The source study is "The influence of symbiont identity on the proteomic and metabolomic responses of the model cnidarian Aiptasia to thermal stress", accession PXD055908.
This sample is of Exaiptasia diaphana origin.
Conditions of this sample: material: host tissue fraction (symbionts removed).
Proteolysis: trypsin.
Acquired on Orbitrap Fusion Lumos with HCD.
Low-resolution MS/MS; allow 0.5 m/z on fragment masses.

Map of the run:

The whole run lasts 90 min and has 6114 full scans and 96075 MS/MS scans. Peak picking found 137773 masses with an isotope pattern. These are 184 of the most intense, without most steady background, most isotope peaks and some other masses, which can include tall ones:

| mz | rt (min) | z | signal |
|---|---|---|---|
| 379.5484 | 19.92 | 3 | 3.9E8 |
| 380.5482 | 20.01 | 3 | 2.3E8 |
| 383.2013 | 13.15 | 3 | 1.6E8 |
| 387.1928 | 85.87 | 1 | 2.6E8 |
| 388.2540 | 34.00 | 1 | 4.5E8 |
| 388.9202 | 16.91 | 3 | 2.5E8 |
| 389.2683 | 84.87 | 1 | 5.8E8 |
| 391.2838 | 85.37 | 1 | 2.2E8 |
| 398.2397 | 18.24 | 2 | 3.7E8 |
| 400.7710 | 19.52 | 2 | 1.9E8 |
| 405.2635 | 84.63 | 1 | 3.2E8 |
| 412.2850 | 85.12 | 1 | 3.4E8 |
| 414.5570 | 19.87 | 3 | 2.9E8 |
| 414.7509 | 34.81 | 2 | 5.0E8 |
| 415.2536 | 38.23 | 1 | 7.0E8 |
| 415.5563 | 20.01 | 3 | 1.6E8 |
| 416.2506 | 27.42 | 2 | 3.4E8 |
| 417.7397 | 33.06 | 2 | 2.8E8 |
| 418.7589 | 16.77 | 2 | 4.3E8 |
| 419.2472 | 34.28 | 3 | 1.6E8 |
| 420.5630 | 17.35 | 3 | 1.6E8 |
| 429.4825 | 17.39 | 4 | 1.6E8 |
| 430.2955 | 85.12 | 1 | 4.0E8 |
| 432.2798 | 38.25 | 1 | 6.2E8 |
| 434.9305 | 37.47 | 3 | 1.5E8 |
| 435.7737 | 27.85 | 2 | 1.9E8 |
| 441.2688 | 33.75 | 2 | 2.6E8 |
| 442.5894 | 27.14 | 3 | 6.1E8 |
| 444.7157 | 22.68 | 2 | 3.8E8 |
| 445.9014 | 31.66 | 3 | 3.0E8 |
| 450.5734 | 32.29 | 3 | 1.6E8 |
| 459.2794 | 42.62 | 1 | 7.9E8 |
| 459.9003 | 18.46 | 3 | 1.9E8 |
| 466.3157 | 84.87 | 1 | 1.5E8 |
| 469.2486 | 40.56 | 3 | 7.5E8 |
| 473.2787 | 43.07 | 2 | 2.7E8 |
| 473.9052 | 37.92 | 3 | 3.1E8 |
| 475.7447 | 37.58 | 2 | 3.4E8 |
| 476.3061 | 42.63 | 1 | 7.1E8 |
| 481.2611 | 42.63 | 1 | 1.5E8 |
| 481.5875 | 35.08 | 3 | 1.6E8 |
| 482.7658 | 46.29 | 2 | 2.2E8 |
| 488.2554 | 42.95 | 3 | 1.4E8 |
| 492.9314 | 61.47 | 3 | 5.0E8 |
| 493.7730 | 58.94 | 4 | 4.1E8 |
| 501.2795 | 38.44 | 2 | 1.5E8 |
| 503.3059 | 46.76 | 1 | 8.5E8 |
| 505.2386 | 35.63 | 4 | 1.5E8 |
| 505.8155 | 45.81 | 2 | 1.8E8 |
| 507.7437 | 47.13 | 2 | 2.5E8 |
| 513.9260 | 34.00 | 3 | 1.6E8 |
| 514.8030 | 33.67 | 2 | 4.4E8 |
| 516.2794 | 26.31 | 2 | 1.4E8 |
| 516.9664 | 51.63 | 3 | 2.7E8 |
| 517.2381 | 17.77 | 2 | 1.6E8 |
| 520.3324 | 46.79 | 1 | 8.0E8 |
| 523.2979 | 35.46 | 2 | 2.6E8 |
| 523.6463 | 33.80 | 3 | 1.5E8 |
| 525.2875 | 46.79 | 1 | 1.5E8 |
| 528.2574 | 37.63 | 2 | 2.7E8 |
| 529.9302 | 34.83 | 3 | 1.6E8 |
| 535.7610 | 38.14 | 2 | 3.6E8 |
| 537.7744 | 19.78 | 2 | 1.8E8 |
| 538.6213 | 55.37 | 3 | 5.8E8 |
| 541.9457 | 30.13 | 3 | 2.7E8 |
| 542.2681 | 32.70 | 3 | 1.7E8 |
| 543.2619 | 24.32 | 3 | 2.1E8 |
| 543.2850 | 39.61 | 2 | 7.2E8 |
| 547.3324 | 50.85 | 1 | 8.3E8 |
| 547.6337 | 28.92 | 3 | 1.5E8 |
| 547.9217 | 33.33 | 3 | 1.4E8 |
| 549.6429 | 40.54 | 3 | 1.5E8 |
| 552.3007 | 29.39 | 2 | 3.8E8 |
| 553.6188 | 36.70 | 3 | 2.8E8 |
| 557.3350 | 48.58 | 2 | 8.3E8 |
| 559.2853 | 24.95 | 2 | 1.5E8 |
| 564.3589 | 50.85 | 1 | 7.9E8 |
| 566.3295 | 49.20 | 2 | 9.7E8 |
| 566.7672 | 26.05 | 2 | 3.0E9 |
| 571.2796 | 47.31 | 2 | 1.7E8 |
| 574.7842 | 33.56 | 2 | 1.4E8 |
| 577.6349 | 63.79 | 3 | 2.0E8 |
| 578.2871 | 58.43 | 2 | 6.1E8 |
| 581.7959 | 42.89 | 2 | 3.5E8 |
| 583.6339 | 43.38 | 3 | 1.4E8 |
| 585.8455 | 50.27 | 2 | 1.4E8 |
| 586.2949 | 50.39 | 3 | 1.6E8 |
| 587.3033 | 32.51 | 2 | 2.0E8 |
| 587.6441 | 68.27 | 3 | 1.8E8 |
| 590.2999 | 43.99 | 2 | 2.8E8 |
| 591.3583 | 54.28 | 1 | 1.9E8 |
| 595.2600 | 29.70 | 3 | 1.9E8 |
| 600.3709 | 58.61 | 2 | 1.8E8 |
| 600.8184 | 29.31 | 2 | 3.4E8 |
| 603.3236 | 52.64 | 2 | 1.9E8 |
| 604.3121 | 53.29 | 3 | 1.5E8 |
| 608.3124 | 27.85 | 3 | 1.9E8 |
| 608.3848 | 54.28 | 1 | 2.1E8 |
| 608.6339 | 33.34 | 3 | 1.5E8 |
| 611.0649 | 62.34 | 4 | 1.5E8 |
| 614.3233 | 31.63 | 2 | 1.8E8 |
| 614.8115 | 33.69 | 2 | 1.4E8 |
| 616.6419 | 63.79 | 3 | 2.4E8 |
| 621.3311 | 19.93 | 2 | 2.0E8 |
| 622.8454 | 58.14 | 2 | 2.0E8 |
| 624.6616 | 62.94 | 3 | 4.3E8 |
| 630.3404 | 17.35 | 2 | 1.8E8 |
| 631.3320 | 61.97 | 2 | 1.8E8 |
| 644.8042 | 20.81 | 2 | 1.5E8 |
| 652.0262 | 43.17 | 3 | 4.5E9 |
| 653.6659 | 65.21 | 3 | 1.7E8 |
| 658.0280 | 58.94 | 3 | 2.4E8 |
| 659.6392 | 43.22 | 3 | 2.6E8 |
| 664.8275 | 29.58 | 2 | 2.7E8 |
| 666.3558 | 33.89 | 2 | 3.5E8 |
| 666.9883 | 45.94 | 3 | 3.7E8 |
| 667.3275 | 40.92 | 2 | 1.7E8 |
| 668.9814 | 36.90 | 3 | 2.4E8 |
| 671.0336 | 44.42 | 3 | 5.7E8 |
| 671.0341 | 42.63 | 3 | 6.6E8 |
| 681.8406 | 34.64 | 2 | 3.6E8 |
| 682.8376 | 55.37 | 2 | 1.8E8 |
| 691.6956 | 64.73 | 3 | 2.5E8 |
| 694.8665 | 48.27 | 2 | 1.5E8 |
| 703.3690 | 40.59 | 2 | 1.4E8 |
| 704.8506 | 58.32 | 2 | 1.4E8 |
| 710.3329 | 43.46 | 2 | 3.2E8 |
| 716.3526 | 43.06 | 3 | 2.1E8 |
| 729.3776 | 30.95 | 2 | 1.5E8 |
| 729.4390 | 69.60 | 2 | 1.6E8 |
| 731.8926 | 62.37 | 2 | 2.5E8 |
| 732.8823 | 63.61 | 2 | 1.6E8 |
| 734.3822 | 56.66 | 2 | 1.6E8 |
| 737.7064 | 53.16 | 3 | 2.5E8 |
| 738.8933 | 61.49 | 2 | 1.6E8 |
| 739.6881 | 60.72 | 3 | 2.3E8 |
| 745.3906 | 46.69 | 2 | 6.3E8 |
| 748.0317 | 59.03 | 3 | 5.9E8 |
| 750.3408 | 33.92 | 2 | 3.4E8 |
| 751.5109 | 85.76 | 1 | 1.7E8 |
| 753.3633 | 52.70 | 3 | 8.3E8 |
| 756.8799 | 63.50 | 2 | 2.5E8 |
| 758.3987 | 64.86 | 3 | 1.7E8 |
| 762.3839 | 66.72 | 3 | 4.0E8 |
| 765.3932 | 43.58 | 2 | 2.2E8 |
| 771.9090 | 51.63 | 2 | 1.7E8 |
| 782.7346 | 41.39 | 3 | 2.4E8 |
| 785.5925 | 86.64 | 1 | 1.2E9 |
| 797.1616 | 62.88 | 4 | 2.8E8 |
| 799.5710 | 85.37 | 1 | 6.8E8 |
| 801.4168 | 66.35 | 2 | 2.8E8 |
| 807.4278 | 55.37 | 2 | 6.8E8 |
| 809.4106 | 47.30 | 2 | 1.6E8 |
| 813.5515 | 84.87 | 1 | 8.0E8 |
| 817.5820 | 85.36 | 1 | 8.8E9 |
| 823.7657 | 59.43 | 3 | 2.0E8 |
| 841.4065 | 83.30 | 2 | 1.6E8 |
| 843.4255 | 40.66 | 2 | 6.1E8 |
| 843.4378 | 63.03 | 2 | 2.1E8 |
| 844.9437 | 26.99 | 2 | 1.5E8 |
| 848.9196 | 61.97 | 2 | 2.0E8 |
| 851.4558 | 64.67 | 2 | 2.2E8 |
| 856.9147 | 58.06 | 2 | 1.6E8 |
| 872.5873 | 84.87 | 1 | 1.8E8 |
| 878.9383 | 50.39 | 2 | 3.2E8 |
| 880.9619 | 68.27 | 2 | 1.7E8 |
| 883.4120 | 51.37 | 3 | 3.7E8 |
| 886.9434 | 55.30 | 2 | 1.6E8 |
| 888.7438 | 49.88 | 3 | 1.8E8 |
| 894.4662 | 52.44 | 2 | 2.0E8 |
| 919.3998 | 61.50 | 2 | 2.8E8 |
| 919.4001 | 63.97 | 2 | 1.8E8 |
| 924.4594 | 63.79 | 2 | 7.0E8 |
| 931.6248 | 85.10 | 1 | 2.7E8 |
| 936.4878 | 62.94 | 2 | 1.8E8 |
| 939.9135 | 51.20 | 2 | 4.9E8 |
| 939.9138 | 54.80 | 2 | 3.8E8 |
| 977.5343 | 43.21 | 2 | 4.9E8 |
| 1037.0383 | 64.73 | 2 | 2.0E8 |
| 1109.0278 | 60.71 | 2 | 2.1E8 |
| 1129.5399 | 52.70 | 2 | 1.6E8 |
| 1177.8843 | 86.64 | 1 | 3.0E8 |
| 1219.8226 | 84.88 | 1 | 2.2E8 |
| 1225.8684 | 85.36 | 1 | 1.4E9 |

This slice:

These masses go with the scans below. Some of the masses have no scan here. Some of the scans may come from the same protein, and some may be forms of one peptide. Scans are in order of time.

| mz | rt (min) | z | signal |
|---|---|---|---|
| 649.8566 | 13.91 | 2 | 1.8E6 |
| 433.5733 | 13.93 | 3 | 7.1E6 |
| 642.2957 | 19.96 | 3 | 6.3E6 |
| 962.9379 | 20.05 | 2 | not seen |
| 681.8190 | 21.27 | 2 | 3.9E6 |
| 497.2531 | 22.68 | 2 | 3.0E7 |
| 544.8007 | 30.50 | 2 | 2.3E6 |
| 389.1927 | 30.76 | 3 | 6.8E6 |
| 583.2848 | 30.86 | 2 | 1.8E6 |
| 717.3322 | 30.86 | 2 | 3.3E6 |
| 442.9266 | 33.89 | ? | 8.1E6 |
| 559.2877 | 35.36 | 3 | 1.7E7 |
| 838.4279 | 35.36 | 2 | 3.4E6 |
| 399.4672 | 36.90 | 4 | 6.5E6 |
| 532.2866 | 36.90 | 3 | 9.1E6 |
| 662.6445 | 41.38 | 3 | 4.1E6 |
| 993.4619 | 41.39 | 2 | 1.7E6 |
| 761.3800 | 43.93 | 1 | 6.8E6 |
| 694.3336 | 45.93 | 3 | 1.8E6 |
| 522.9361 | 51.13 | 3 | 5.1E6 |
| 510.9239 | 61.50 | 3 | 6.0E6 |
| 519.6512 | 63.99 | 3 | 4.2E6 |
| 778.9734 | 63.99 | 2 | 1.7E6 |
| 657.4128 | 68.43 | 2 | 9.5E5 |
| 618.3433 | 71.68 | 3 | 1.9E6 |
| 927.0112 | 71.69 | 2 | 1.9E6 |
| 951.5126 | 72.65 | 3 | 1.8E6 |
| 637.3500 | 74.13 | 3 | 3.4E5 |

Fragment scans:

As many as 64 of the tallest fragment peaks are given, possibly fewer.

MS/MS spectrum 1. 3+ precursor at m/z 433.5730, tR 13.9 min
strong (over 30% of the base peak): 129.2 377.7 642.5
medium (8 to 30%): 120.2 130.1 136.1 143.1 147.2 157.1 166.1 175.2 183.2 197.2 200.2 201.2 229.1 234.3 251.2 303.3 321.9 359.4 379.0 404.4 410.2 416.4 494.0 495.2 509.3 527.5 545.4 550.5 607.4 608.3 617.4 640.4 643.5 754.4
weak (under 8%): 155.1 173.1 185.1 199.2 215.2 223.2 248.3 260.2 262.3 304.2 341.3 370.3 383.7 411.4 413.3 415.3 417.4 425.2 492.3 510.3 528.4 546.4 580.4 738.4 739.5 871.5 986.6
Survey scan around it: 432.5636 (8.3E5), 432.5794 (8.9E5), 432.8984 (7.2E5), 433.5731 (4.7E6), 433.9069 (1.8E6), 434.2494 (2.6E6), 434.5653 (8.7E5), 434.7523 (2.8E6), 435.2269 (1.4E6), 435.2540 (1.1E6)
Proposed peptide: AKLDDNPELKR 99%
From: Isocitrate dehydrogenase [NADP] (A0A913YCK2)
Fragment ions: {"377.7": "b7^2", "642.5": "y5", "321.9": "y5^2", "416.4": "y3", "175.2": "y1", "200.2": "b2", "550.5": "y9^2", "303.3": "y2", "754.4": "b7", "183.2": "b2-NH3", "545.4": "y4", "494.0": "y8^2", "379.0": "y6^2", "643.5": "y5 M+1", "157.1": "b3^2 or y1-H2O", "410.2": "y10^3 or b4-H2O", "871.5": "y7", "739.5": "y6-NH3", "986.6": "y8", "417.4": "y3 M+1", "738.4": "y6-H2O"}

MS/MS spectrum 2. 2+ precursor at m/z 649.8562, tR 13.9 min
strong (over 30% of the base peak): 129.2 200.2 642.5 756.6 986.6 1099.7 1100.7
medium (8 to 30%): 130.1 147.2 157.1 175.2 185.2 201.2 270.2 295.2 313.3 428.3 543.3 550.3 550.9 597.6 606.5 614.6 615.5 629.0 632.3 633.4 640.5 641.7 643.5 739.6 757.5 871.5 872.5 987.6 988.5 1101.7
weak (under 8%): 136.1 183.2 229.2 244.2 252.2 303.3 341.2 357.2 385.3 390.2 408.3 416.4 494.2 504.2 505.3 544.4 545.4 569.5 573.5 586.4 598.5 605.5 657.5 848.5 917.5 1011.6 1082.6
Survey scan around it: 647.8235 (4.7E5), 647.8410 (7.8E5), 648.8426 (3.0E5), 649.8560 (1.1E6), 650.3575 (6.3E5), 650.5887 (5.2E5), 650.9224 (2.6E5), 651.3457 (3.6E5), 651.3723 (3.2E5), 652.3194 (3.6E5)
Same neutral mass as scan 1, in a different charge state and at about the same time. Recurring here: scan 1's y1, y2, y3, y4, y5, y7, y8 and y9^2.
Proposed peptide: AKLDDNPELKR 99%
From: Isocitrate dehydrogenase [NADP] (A0A913YCK2)
Fragment ions: {"1099.7": "y9", "986.6": "y8", "1100.7": "y9 M+1", "642.5": "y5", "756.6": "y6", "200.2": "b2", "987.6": "y8 M+1", "614.6": "y10^2", "871.5": "y7", "175.2": "y1", "757.5": "y6 M+1", "643.5": "y5 M+1", "872.5": "y7 M+1", "550.3": "y9^2", "313.3": "b3", "543.3": "b5", "295.2": "b3-H2O", "157.1": "y1-H2O", "428.3": "b4", "739.6": "y6-NH3", "416.4": "y3", "657.5": "b6", "303.3": "y2", "545.4": "y4", "183.2": "b2-NH3", "1082.6": "y9-NH3"}

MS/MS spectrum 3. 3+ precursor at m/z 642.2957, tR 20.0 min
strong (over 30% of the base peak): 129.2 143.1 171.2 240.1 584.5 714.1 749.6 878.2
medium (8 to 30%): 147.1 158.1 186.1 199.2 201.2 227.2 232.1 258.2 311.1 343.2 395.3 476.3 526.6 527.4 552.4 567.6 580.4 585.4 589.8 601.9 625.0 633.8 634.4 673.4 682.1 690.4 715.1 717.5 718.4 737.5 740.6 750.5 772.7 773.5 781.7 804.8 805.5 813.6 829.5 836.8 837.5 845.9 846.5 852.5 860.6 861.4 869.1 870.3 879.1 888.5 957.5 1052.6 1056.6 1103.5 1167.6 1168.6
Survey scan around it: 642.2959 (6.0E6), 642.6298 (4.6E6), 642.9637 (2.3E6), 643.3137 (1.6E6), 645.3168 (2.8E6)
Proposed peptide: AVEQAC(+57.02)VDTVDRGEM(+15.99)TK 99%
From: Isocitrate dehydrogenase [NADP] (A0A913YCK2)
Fragment ions: {"143.1": "a2", "749.6": "y13^2", "714.1": "y12^2", "878.2": "y15^2", "171.2": "b2", "129.2": "y1-H2O", "584.5": "y10^2", "813.6": "y14^2", "1167.6": "y10", "147.1": "y1", "633.8": "y11^2", "1052.6": "y9", "737.5": "y6", "852.5": "y7", "395.3": "y3", "1168.6": "y10 M+1", "476.3": "y8^2 or y12^3"}

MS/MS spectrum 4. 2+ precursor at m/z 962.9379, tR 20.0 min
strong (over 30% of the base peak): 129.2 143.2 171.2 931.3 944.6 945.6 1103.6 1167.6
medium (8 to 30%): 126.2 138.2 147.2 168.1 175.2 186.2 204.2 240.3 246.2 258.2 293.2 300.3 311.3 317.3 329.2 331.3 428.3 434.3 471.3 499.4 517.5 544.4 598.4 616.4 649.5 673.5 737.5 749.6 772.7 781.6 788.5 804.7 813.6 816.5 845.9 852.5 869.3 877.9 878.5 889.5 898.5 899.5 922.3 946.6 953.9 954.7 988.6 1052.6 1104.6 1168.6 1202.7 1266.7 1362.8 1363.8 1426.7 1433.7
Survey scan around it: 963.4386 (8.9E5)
Same neutral mass as scan 3, at another charge and at about the same time. Recurring here: that scan's y1, y6, y7, y9, y10, y13^2, y14^2 and y15^2.
Proposed peptide: AVEQAC(+57.02)VDTVDRGEM(+15.99)TK 99%
From: Isocitrate dehydrogenase [NADP] (A0A913YCK2)
Fragment ions: {"129.2": "y1-H2O", "143.2": "a2", "1167.6": "y10", "171.2": "b2", "1052.6": "y9", "499.4": "b5", "737.5": "y6", "953.9": "precursor-H2O^2", "147.2": "y1", "300.3": "b3", "1426.7": "y12", "1266.7": "y11", "813.6": "y14^2", "749.6": "y13^2", "428.3": "b4", "1168.6": "y10 M+1", "877.9": "y15^2", "852.5": "y7", "471.3": "a5"}

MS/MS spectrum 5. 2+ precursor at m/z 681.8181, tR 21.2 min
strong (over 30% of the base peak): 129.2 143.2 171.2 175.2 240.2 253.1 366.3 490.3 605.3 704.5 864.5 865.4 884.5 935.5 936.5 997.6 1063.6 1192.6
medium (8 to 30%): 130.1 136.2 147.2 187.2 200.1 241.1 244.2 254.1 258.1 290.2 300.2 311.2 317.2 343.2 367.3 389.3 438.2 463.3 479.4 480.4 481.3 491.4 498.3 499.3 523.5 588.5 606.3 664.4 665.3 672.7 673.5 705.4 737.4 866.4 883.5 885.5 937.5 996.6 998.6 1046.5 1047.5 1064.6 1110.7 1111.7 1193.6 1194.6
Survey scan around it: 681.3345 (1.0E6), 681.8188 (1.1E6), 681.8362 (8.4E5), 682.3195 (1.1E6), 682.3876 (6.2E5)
Compared with scan 4, this peptide measures about 562.24 Da lighter. The peaks in common include that scan's b2, b3 and b5. Moved by the same mass: that scan's y6 to 175.2 (y1 here), y7 to 290.2 (y2 here), y9 to 490.3 (y4 here), y10 to 605.3 (y5 here), y11 to 704.5 (y6 here).
Proposed peptide: AVEQAC(+57.02)VDTVDR 99%
From: Isocitrate dehydrogenase [NADP] (A0A913YCK2)
Fragment ions: {"935.5": "y8", "864.5": "y7", "143.2": "a2", "605.3": "y5", "175.2": "y1", "936.5": "y8 M+1", "171.2": "b2", "490.3": "y4", "704.5": "y6", "865.4": "y7 M+1", "1063.6": "y9", "1192.6": "y10", "481.3": "b5-H2O", "1193.6": "y10 M+1", "1064.6": "y9 M+1", "606.3": "y5 M+1", "705.4": "y6 M+1", "1046.5": "y9-NH3", "491.4": "y4 M+1", "300.2": "b3", "290.2": "y2", "1047.5": "y9-NH3 M+1", "499.3": "b5", "389.3": "y3"}

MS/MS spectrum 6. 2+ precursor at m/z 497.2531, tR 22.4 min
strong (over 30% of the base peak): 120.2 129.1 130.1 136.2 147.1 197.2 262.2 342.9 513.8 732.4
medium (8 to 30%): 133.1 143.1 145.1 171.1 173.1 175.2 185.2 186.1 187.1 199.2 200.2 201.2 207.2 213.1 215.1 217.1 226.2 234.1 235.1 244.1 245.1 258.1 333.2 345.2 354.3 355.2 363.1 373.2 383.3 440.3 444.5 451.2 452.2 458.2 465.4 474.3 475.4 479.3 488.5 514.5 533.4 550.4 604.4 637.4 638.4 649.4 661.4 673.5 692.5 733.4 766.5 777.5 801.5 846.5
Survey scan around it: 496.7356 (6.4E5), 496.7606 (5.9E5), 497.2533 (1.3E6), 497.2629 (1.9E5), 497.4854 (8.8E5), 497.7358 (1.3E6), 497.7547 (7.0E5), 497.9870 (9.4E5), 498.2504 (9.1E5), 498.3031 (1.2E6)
Proposed peptide: FNAGAGLTDK 99%
From: Obg-like ATPase 1 (A0A913XJW9)
Fragment ions: {"129.1": "y1-H2O", "732.4": "y8", "147.1": "y1", "262.2": "y2 or b2", "661.4": "y7", "533.4": "y5", "733.4": "y8 M+1", "345.2": "y3-H2O", "245.1": "b2-NH3 or y2-NH3", "604.4": "y6", "363.1": "y3", "234.1": "a2", "488.5": "precursor-H2O^2", "333.2": "b3", "846.5": "y9", "373.2": "b4-NH3", "244.1": "b2-H2O or y2-H2O"}

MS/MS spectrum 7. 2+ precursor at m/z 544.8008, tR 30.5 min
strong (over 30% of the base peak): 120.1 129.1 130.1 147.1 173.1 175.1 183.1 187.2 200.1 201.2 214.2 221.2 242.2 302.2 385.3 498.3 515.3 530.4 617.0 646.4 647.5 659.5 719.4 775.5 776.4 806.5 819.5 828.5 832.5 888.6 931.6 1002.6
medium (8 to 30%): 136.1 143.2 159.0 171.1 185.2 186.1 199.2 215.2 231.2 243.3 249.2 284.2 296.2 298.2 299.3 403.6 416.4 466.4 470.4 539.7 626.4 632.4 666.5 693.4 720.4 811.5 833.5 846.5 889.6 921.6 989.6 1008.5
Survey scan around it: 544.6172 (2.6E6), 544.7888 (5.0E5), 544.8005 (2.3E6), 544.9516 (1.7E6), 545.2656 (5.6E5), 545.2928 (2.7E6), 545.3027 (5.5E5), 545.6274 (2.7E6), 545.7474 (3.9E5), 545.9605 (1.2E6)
Proposed peptide: VTIESAEAIR 95%
From: Isocitrate dehydrogenase [NADP] (A0A913YCK2)
Fragment ions: {"173.1": "a2", "775.5": "y7", "201.2": "b2", "183.1": "b2-H2O", "888.6": "y8", "646.4": "y6", "175.1": "y1", "530.4": "b5", "889.6": "y8 M+1", "296.2": "b3-H2O", "989.6": "y9"}

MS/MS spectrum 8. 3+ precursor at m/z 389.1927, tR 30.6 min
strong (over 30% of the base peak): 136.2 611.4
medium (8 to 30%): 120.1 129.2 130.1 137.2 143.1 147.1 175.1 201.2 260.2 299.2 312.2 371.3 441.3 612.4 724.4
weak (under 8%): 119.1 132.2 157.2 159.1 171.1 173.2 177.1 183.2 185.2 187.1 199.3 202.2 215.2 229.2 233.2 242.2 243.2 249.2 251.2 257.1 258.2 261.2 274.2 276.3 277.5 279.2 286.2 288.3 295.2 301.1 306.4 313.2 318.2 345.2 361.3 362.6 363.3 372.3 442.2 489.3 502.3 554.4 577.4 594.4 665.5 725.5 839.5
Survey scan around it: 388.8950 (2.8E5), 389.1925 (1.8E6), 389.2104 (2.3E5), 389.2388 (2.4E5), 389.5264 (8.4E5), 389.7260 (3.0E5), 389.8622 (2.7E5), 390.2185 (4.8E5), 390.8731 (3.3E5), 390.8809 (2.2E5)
Proposed peptide: YYDLGLEHR 99%
From: Isocitrate dehydrogenase [NADP] (A0A913YCK2)
Fragment ions: {"136.2": "Imm-Y", "611.4": "y5", "175.1": "y1", "312.2": "y2", "441.3": "y3", "299.2": "a2", "724.4": "y6", "554.4": "y4", "839.5": "y7", "295.2": "y2-NH3"}

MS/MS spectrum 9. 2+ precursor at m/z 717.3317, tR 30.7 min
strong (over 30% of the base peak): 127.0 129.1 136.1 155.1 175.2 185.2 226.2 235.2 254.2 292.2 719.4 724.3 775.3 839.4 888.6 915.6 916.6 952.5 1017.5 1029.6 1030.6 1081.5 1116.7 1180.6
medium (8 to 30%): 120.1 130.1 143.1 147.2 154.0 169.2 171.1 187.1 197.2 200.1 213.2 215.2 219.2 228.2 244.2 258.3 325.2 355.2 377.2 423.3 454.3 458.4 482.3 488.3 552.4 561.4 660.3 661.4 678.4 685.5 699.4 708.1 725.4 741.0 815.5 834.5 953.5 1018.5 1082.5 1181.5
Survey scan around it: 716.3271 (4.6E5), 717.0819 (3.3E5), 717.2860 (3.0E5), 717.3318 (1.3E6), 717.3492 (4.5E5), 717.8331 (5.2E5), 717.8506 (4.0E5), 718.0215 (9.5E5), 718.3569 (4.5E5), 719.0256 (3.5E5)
Proposed peptide: GPVVELDGDEM(+15.99)TR 99%
From: Isocitrate dehydrogenase [NADP] (A0A913YCK2)
Fragment ions: {"155.1": "b2", "254.2": "b3", "839.4": "y7", "1081.5": "y9", "952.5": "y8", "724.3": "y6", "175.2": "y1", "226.2": "a3", "1180.6": "y10", "127.0": "a2", "325.2": "a4", "1082.5": "y9 M+1", "725.4": "y6 M+1", "423.3": "y3", "953.5": "y8 M+1", "454.3": "a5", "482.3": "b5", "258.3": "y2-H2O", "552.4": "y4", "1181.5": "y10 M+1"}

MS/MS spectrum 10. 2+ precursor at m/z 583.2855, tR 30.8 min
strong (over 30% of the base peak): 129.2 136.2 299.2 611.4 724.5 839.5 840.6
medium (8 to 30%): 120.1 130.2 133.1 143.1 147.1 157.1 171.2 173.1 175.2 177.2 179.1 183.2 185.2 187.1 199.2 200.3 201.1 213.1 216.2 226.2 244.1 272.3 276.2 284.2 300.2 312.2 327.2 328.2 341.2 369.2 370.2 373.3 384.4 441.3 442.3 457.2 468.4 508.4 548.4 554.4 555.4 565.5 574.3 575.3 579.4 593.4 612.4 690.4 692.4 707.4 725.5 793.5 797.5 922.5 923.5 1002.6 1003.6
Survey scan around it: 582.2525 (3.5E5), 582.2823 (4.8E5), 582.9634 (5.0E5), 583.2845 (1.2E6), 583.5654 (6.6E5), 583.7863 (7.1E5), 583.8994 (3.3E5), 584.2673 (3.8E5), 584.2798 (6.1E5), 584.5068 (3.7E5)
The same neutral mass as scan 8, in a different charge state and at about the same time. The peaks in common include scan 8's y1, y2, y3, y4, y5, y6 and y7.
Proposed peptide: YYDLGLEHR 99%
From: Isocitrate dehydrogenase [NADP] (A0A913YCK2)
Fragment ions: {"839.5": "y7", "299.2": "a2", "611.4": "y5", "724.5": "y6", "840.6": "y7 M+1", "175.2": "y1", "442.3": "b3", "312.2": "y2", "327.2": "b2", "1002.6": "y8", "157.1": "y1-H2O", "574.3": "precursor-H2O^2", "441.3": "y3", "593.4": "y5-H2O", "1003.6": "y8 M+1", "555.4": "b4", "707.4": "b6-H2O", "554.4": "y4"}

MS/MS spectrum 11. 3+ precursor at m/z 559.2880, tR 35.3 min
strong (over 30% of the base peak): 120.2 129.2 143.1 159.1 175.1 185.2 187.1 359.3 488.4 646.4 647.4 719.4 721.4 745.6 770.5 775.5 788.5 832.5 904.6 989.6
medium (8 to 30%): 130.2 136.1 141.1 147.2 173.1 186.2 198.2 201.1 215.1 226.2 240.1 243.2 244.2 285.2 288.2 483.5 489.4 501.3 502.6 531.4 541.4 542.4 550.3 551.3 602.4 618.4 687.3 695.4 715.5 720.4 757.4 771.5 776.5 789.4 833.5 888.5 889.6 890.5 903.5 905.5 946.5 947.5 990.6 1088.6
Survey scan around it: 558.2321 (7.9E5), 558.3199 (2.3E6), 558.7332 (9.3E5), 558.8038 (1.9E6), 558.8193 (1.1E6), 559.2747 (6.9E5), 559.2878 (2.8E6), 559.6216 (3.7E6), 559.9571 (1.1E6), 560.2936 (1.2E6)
Relative to scan 7, this peptide measures about 587.26 Da heavier. Shared peaks include that scan's y1, y6, y7, y8 and y9. Shifted by that mass: scan 7's b2 to 788.5 (b8 here).
Proposed peptide: DATGDKVTIESAEAIR 99%
From: Isocitrate dehydrogenase [NADP] (A0A913YCK2)
Fragment ions: {"646.4": "y6", "159.1": "a2", "775.5": "y7", "488.4": "y4", "187.1": "b2", "175.1": "y1", "359.3": "y3", "647.4": "y6 M+1", "745.6": "y14^2", "989.6": "y9", "788.5": "b8", "776.5": "y7 M+1", "687.3": "b7", "288.2": "b3 or y2", "990.6": "y9 M+1", "757.4": "y7-H2O", "789.4": "b8 M+1", "550.3": "b11-H2O^2", "489.4": "y4 M+1", "888.5": "y8", "1088.6": "y10"}

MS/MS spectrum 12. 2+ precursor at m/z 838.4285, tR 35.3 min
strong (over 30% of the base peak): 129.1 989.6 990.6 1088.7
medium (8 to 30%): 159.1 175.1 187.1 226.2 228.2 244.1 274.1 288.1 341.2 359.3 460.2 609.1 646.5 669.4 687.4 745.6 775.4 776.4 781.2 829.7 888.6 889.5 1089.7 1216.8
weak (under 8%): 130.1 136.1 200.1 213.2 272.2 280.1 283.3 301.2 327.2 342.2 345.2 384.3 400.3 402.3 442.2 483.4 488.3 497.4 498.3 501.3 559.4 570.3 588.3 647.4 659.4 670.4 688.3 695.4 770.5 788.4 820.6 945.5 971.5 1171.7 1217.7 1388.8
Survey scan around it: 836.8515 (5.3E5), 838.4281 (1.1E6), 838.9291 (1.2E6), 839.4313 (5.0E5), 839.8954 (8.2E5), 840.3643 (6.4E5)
Same neutral mass as scan 11, in a different charge state and at about the same time. Recurring here: scan 11's y3, y4, y6, y7, y8, y9, y10 and y14^2.
Proposed peptide: DATGDKVTIESAEAIR 98%
From: Isocitrate dehydrogenase [NADP] (A0A913YCK2)
Fragment ions: {"989.6": "y9", "1088.7": "y10", "990.6": "y9 M+1", "775.4": "y7", "888.6": "y8", "1089.7": "y10 M+1", "829.7": "precursor-H2O^2", "687.4": "b7", "646.5": "y6", "175.1": "y1", "745.6": "y14^2", "359.3": "y3", "1216.8": "y11", "781.2": "y15^2", "776.4": "y7 M+1", "669.4": "b7-H2O", "341.2": "y3-H2O", "288.1": "b3", "460.2": "b5", "609.1": "y11^2", "187.1": "b2", "889.5": "y8 M+1", "159.1": "a2", "588.3": "b6", "442.2": "b5-H2O", "327.2": "b4-H2O", "559.4": "y5", "659.4": "a7", "1217.7": "y11 M+1", "688.3": "b7 M+1", "647.4": "y6 M+1", "1171.7": "b12-NH3", "570.3": "b6-H2O", "788.4": "b8", "488.3": "y4", "345.2": "b4", "971.5": "y9-H2O", "770.5": "b8-H2O"}

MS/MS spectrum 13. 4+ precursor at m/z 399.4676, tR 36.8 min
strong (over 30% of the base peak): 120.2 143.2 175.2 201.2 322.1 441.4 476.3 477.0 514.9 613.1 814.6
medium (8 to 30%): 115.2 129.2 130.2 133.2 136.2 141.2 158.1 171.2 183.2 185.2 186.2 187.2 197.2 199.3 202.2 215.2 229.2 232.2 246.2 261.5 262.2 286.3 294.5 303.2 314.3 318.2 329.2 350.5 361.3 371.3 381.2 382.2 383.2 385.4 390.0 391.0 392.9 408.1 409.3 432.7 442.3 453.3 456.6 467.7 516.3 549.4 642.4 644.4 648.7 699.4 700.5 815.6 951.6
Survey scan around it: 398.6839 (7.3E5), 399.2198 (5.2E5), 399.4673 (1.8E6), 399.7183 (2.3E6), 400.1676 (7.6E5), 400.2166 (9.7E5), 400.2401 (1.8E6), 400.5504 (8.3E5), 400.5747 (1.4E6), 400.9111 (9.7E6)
Proposed peptide: DLAAC(+57.02)IHGLQNVKR 99%
From: Isocitrate dehydrogenase [NADP] (A0A913YCK2)
Fragment ions: {"201.2": "a2", "476.3": "y8^2 or b9^2", "613.1": "y10^2", "175.2": "y1", "814.6": "y7", "408.1": "y7^2", "229.2": "b2", "303.2": "y2", "815.6": "y7 M+1", "648.7": "y11^2", "516.3": "y4", "371.3": "b4", "644.4": "y5 or b6", "286.3": "y2-NH3", "951.6": "y8 or b9", "456.6": "y12^3", "158.1": "y1-NH3"}

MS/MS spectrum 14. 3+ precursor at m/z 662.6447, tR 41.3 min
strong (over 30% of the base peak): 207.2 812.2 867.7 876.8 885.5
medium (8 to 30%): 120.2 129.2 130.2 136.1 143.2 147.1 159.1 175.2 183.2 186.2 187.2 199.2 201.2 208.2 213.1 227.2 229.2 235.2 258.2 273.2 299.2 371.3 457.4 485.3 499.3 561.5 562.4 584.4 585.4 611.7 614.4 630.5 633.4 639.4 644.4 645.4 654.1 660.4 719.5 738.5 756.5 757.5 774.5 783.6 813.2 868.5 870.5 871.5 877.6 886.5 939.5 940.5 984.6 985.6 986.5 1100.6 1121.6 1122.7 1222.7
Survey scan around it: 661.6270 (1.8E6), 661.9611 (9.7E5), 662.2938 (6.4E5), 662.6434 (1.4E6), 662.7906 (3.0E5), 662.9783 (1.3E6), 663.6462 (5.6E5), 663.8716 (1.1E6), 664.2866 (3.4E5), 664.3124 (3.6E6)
Proposed peptide: SFEGEDVTHVEGDVNPVR 99%
From: Obg-like ATPase 1 (A0A913XJW9)
Fragment ions: {"207.2": "a2", "876.8": "y16^2", "812.2": "y15^2", "867.7": "y16-H2O^2", "885.5": "y8", "120.2": "Imm-F", "984.6": "y9", "235.2": "b2", "584.4": "y5", "756.5": "y7", "175.2": "y1", "561.5": "y10^2", "886.5": "y8 M+1", "1121.6": "y10", "985.6": "y9 M+1", "371.3": "y3", "757.5": "y7 M+1", "1222.7": "y11", "1122.7": "y10 M+1", "585.4": "y5 M+1", "783.6": "y14^2", "186.2": "y3^2", "738.5": "y7-H2O", "644.4": "b12^2", "485.3": "y4"}

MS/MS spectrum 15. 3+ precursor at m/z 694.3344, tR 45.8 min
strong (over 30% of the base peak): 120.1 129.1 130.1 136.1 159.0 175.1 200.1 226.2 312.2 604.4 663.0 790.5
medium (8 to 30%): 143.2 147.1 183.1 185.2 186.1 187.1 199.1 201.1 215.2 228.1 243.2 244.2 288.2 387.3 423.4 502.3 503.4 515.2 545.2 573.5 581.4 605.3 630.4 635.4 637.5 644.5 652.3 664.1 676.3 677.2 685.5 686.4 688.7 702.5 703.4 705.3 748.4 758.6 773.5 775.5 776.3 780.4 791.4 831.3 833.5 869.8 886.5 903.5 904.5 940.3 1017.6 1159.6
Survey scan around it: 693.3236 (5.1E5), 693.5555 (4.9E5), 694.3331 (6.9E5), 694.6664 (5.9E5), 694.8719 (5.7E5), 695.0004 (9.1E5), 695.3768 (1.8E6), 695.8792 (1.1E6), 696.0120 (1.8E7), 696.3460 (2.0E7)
Proposed peptide: EYKPQFEAANIWYEHR 99%
From: Isocitrate dehydrogenase [NADP] (A0A913YCK2)
Fragment ions: {"790.5": "y5", "604.4": "y4", "175.1": "y1", "120.1": "Imm-F", "159.0": "Imm-W", "136.1": "Imm-Y", "312.2": "y2", "791.4": "y5 M+1", "904.5": "b7-H2O", "1159.6": "y9", "1017.6": "y7", "831.3": "y13^2", "605.3": "y4 M+1", "637.5": "b11-H2O^2", "903.5": "y6", "775.5": "b6-H2O", "688.7": "precursor-H2O^3"}

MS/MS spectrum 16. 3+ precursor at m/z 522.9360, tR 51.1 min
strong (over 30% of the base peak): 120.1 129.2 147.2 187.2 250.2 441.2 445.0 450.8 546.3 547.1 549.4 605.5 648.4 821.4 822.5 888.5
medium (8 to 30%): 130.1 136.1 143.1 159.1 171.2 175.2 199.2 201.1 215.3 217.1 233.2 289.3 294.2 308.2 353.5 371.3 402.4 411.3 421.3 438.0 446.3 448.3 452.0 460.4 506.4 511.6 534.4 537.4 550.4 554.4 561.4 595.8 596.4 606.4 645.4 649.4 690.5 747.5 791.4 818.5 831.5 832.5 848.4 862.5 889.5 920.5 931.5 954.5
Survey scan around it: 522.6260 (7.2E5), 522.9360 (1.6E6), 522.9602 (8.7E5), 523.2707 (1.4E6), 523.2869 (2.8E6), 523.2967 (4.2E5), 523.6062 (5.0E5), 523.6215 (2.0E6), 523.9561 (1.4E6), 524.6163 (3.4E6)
Proposed peptide: NYVVHDGDIIFFK 99%
From: Obg-like ATPase 1 (A0A913XJW9)
Fragment ions: {"129.2": "y1-H2O", "120.1": "Imm-F", "546.3": "y9^2", "450.8": "b8^2", "441.2": "y3", "250.2": "a2", "147.2": "y1", "136.1": "Imm-Y", "294.2": "y2", "595.8": "y10^2", "954.5": "y8", "554.4": "y4", "645.4": "y11^2", "537.4": "y4-NH3 or y9-H2O^2"}

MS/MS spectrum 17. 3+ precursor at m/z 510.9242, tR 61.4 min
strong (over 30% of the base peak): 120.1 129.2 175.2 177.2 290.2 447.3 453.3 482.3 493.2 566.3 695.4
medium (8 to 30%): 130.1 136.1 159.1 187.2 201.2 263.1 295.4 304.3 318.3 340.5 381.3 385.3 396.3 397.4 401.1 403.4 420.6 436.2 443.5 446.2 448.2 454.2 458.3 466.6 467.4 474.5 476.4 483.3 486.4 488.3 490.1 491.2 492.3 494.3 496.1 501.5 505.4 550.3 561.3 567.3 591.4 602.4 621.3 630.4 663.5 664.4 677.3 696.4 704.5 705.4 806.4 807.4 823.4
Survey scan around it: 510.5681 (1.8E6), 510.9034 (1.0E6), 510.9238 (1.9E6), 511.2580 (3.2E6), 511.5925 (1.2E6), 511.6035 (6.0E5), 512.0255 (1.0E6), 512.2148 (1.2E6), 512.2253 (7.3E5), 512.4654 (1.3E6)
Proposed peptide: (+57.02)-FKDIFQEIYDR 85%
From: Isocitrate dehydrogenase [NADP] (A0A913YCK2)
Fragment ions: {"120.1": "Imm-F", "453.3": "y3", "695.4": "y5", "566.3": "y4", "177.2": "a1", "175.2": "y1", "290.2": "y2", "136.1": "Imm-Y", "696.4": "y5 M+1", "454.2": "y3 M+1", "567.3": "y4 M+1", "561.3": "b4", "823.4": "y6", "621.3": "b9^2"}

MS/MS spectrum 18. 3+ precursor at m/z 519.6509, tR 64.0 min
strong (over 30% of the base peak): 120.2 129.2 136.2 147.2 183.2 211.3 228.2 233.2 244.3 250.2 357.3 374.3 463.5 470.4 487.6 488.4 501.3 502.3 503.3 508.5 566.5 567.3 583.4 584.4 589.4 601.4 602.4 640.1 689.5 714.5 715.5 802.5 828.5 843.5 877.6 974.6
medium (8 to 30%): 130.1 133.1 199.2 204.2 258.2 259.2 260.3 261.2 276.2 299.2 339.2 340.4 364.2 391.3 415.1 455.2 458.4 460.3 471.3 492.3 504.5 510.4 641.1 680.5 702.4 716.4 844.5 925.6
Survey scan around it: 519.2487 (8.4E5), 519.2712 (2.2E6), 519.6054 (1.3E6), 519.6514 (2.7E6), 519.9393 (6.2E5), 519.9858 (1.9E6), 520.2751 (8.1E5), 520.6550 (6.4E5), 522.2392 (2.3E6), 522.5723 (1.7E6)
Proposed peptide: DKLILPYLNLNIK 99%
From: Isocitrate dehydrogenase [NADP] (A0A913YCK2)
Fragment ions: {"136.2": "Imm-Y", "583.4": "b5 or y5-H2O", "714.5": "y6", "601.4": "y5", "470.4": "b4", "374.3": "y3", "877.6": "y7", "357.3": "b3", "147.2": "y1", "974.6": "y8", "843.5": "b7", "244.3": "b2 or y4^2", "680.5": "b6", "339.2": "b3-H2O", "471.3": "b4 M+1", "844.5": "b7 M+1", "260.3": "y2"}

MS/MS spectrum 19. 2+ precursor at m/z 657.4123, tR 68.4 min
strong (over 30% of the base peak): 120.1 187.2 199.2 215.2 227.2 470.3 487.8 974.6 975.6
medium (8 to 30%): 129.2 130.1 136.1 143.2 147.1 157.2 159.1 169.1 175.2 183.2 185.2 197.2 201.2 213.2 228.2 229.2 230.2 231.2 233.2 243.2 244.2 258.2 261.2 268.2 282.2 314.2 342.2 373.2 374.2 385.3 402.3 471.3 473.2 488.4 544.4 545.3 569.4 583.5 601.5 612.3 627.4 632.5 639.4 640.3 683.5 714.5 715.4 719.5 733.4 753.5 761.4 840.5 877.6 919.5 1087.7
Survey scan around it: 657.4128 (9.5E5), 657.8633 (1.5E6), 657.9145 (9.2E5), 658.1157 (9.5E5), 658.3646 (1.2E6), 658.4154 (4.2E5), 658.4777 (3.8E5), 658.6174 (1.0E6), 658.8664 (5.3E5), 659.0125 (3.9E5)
Relative to scan 18, the neutral mass is about 243.12 Da lighter. Shared peaks include that scan's y1, y5, y6, y7 and y8. Shifted by that mass: scan 18's b4 to 227.2 (b2 here).
Proposed peptide: LILPYLNLNIK 98%
From: Isocitrate dehydrogenase [NADP] (A0A913YCK2)
Fragment ions: {"470.3": "y4-NH3", "227.2": "b2", "974.6": "y8", "199.2": "a2", "487.8": "y8^2", "975.6": "y8 M+1", "129.2": "y1-H2O", "136.1": "Imm-Y", "601.5": "y5", "471.3": "y4-NH3 M+1", "877.6": "y7", "714.5": "y6", "147.1": "y1", "544.4": "y9^2", "1087.7": "y9", "243.2": "y2-NH3"}

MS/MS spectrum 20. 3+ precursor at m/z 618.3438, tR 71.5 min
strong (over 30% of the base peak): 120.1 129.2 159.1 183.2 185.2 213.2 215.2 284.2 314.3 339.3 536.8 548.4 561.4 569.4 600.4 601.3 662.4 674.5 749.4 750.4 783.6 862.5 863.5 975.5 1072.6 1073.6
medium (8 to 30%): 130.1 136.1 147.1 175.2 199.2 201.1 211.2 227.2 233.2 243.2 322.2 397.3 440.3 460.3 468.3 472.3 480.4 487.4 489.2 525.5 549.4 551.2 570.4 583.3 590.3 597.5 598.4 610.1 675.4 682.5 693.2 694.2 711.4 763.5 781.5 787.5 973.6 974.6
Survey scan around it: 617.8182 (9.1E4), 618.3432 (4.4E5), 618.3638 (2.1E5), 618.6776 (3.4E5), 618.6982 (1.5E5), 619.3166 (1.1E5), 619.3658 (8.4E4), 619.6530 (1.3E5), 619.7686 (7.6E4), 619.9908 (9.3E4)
Proposed peptide: VLTPDALAPLLSNPEFR 99%
From: Proteasomal ubiquitin receptor ADRM1 (A0A913WYS3)
Fragment ions: {"749.4": "y6", "120.1": "Imm-F", "548.4": "y4", "862.5": "y7", "1072.6": "y9", "185.2": "a2", "213.2": "b2", "750.4": "y6 M+1", "1073.6": "y9 M+1", "863.5": "y7 M+1", "662.4": "y5", "975.5": "y8", "536.8": "y9^2", "314.3": "b3", "322.2": "y2", "763.5": "b8-H2O", "549.4": "y4 M+1", "597.5": "b6", "973.6": "b10-H2O", "682.5": "a7", "175.2": "y1", "781.5": "b8", "487.4": "b10-H2O^2"}

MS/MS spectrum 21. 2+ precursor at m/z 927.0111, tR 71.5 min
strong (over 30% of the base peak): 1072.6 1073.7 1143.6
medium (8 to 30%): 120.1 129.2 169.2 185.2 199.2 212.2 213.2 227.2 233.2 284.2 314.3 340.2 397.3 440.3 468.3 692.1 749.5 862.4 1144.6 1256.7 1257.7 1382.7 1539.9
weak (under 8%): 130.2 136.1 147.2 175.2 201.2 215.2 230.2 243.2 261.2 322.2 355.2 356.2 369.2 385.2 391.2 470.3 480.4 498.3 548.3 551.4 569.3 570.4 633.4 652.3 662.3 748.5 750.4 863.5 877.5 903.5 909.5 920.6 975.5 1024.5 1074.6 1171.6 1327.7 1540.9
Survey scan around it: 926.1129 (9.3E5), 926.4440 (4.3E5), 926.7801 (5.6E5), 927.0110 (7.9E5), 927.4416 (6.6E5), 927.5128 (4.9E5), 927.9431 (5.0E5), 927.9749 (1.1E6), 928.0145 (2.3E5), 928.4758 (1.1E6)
The same neutral mass as scan 20, in a different charge state and at about the same time. Recurring here: that scan's y1, y2, y4, y5, y6, y7, y8 and y9.
Proposed peptide: VLTPDALAPLLSNPEFR 99%
From: Proteasomal ubiquitin receptor ADRM1 (A0A913WYS3)
Fragment ions: {"1072.6": "y9", "1073.7": "y9 M+1", "1143.6": "y10", "1144.6": "y10 M+1", "213.2": "b2", "1256.7": "y11", "185.2": "a2", "749.5": "y6", "1257.7": "y11 M+1", "120.1": "Imm-F", "862.4": "y7", "314.3": "b3", "1539.9": "y14", "548.3": "y4", "569.3": "a6", "498.3": "a5", "1327.7": "y12", "662.3": "y5", "877.5": "y16^2", "1540.9": "y14 M+1", "175.2": "y1", "322.2": "y2", "975.5": "y8", "750.4": "y6 M+1"}

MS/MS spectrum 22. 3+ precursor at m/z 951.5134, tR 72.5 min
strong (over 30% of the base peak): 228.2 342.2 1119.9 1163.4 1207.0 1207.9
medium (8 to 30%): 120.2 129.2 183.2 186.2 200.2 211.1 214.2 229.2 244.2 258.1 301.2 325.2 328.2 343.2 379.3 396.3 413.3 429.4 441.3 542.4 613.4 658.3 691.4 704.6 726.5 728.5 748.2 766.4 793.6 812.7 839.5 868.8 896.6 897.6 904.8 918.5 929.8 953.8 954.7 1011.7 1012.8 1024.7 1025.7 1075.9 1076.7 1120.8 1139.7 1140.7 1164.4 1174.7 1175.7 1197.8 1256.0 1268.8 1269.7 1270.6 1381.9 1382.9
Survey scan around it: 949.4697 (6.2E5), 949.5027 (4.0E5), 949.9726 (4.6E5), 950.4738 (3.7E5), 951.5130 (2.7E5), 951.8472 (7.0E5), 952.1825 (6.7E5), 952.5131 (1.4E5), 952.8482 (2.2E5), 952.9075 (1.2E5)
Proposed peptide: none found

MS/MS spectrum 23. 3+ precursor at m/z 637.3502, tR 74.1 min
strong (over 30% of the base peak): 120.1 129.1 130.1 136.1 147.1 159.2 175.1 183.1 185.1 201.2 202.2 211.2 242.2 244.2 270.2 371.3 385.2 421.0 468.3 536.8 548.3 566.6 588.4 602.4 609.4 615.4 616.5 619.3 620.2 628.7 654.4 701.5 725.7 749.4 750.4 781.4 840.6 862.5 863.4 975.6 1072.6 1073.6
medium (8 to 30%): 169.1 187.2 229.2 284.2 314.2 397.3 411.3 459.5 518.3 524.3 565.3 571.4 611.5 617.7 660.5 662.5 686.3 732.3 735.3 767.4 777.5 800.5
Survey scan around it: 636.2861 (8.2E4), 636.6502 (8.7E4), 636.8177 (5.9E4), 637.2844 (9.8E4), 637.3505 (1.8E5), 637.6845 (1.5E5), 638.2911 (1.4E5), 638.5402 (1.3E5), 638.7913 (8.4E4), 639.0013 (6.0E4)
Against scan 20, this peptide measures about 57.02 Da heavier. The peaks in common include that scan's y1, y4, y5, y6, y7, y8, y9 and y9^2. Shifted by that mass: that scan's b2 to 270.2, b3 to 371.3, b6 to 654.4.
Proposed peptide: (+57.02)-VLTPDALAPLLSNPEFR 60%
From: Proteasomal ubiquitin receptor ADRM1 (A0A913WYS3), if the peptide is right
Fragment ions: {"120.1": "Imm-F", "749.4": "y6", "1072.6": "y9", "129.1": "a1", "862.5": "y7", "371.3": "b3", "548.3": "y4", "1073.6": "y9 M+1", "242.2": "a2", "654.4": "b6", "863.4": "y7 M+1", "536.8": "y9^2", "750.4": "y6 M+1", "175.1": "y1", "468.3": "b4 or b9^2", "270.2": "b2", "975.6": "y8", "662.5": "y5", "732.3": "y6-NH3", "565.3": "b5-H2O", "767.4": "b7", "459.5": "b9-H2O^2"}

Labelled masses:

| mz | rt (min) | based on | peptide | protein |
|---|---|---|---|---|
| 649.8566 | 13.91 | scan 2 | AKLDDNPELKR | Isocitrate dehydrogenase [NADP] (A0A913YCK2) |
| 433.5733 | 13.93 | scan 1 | AKLDDNPELKR | Isocitrate dehydrogenase [NADP] (A0A913YCK2) |
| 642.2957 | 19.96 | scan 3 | AVEQAC(+57.02)VDTVDRGEM(+15.99)TK | Isocitrate dehydrogenase [NADP] (A0A913YCK2) |
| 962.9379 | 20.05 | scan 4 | AVEQAC(+57.02)VDTVDRGEM(+15.99)TK | Isocitrate dehydrogenase [NADP] (A0A913YCK2) |
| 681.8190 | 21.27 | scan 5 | AVEQAC(+57.02)VDTVDR | Isocitrate dehydrogenase [NADP] (A0A913YCK2) |
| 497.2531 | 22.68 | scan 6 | FNAGAGLTDK | Obg-like ATPase 1 (A0A913XJW9) |
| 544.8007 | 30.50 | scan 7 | VTIESAEAIR | Isocitrate dehydrogenase [NADP] (A0A913YCK2) |
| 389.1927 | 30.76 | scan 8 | YYDLGLEHR | Isocitrate dehydrogenase [NADP] (A0A913YCK2) |
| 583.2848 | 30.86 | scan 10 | YYDLGLEHR | Isocitrate dehydrogenase [NADP] (A0A913YCK2) |
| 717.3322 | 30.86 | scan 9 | GPVVELDGDEM(+15.99)TR | Isocitrate dehydrogenase [NADP] (A0A913YCK2) |
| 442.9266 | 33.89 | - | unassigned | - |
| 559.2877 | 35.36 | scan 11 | DATGDKVTIESAEAIR | Isocitrate dehydrogenase [NADP] (A0A913YCK2) |
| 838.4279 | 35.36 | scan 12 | DATGDKVTIESAEAIR | Isocitrate dehydrogenase [NADP] (A0A913YCK2) |
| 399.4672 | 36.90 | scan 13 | DLAAC(+57.02)IHGLQNVKR | Isocitrate dehydrogenase [NADP] (A0A913YCK2) |
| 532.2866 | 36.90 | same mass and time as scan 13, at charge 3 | DLAAC(+57.02)IHGLQNVKR | Isocitrate dehydrogenase [NADP] (A0A913YCK2) |
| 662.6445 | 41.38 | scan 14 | SFEGEDVTHVEGDVNPVR | Obg-like ATPase 1 (A0A913XJW9) |
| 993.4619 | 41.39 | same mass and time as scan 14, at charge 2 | SFEGEDVTHVEGDVNPVR | Obg-like ATPase 1 (A0A913XJW9) |
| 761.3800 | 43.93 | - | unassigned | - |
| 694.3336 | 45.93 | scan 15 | EYKPQFEAANIWYEHR | Isocitrate dehydrogenase [NADP] (A0A913YCK2) |
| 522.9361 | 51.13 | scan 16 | NYVVHDGDIIFFK | Obg-like ATPase 1 (A0A913XJW9) |
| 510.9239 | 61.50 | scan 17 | (+57.02)-FKDIFQEIYDR | Isocitrate dehydrogenase [NADP] (A0A913YCK2) |
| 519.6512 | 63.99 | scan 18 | DKLILPYLNLNIK | Isocitrate dehydrogenase [NADP] (A0A913YCK2) |
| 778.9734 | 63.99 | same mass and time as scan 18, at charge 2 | DKLILPYLNLNIK | Isocitrate dehydrogenase [NADP] (A0A913YCK2) |
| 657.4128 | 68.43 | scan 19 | LILPYLNLNIK | Isocitrate dehydrogenase [NADP] (A0A913YCK2) |
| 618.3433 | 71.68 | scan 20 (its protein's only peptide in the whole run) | VLTPDALAPLLSNPEFR | Proteasomal ubiquitin receptor ADRM1 (A0A913WYS3) (rests on one peptide) |
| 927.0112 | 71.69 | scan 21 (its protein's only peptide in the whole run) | VLTPDALAPLLSNPEFR | Proteasomal ubiquitin receptor ADRM1 (A0A913WYS3) (rests on one peptide) |
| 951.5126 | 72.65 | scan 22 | unassigned | - |
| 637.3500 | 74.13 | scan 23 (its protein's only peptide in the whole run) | (+57.02)-VLTPDALAPLLSNPEFR (uncertain) | Proteasomal ubiquitin receptor ADRM1 (A0A913WYS3), if the peptide is right (rests on one peptide) |

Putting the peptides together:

- Scans 1, 2, 3, 4, 5, 7, 8, 9, 10, 11, 12, 13, 15, 17, 18 and 19: 12 peptides of Isocitrate dehydrogenase [NADP] (A0A913YCK2). These scans cover residues 47-59, 67-104, 262-288, 383-393 and 397-427 of its 450 residues.
- Scans 6, 14 and 16: 3 peptides of Obg-like ATPase 1 (A0A913XJW9). These scans cover residues 125-142 and 373-395 of its 399 residues.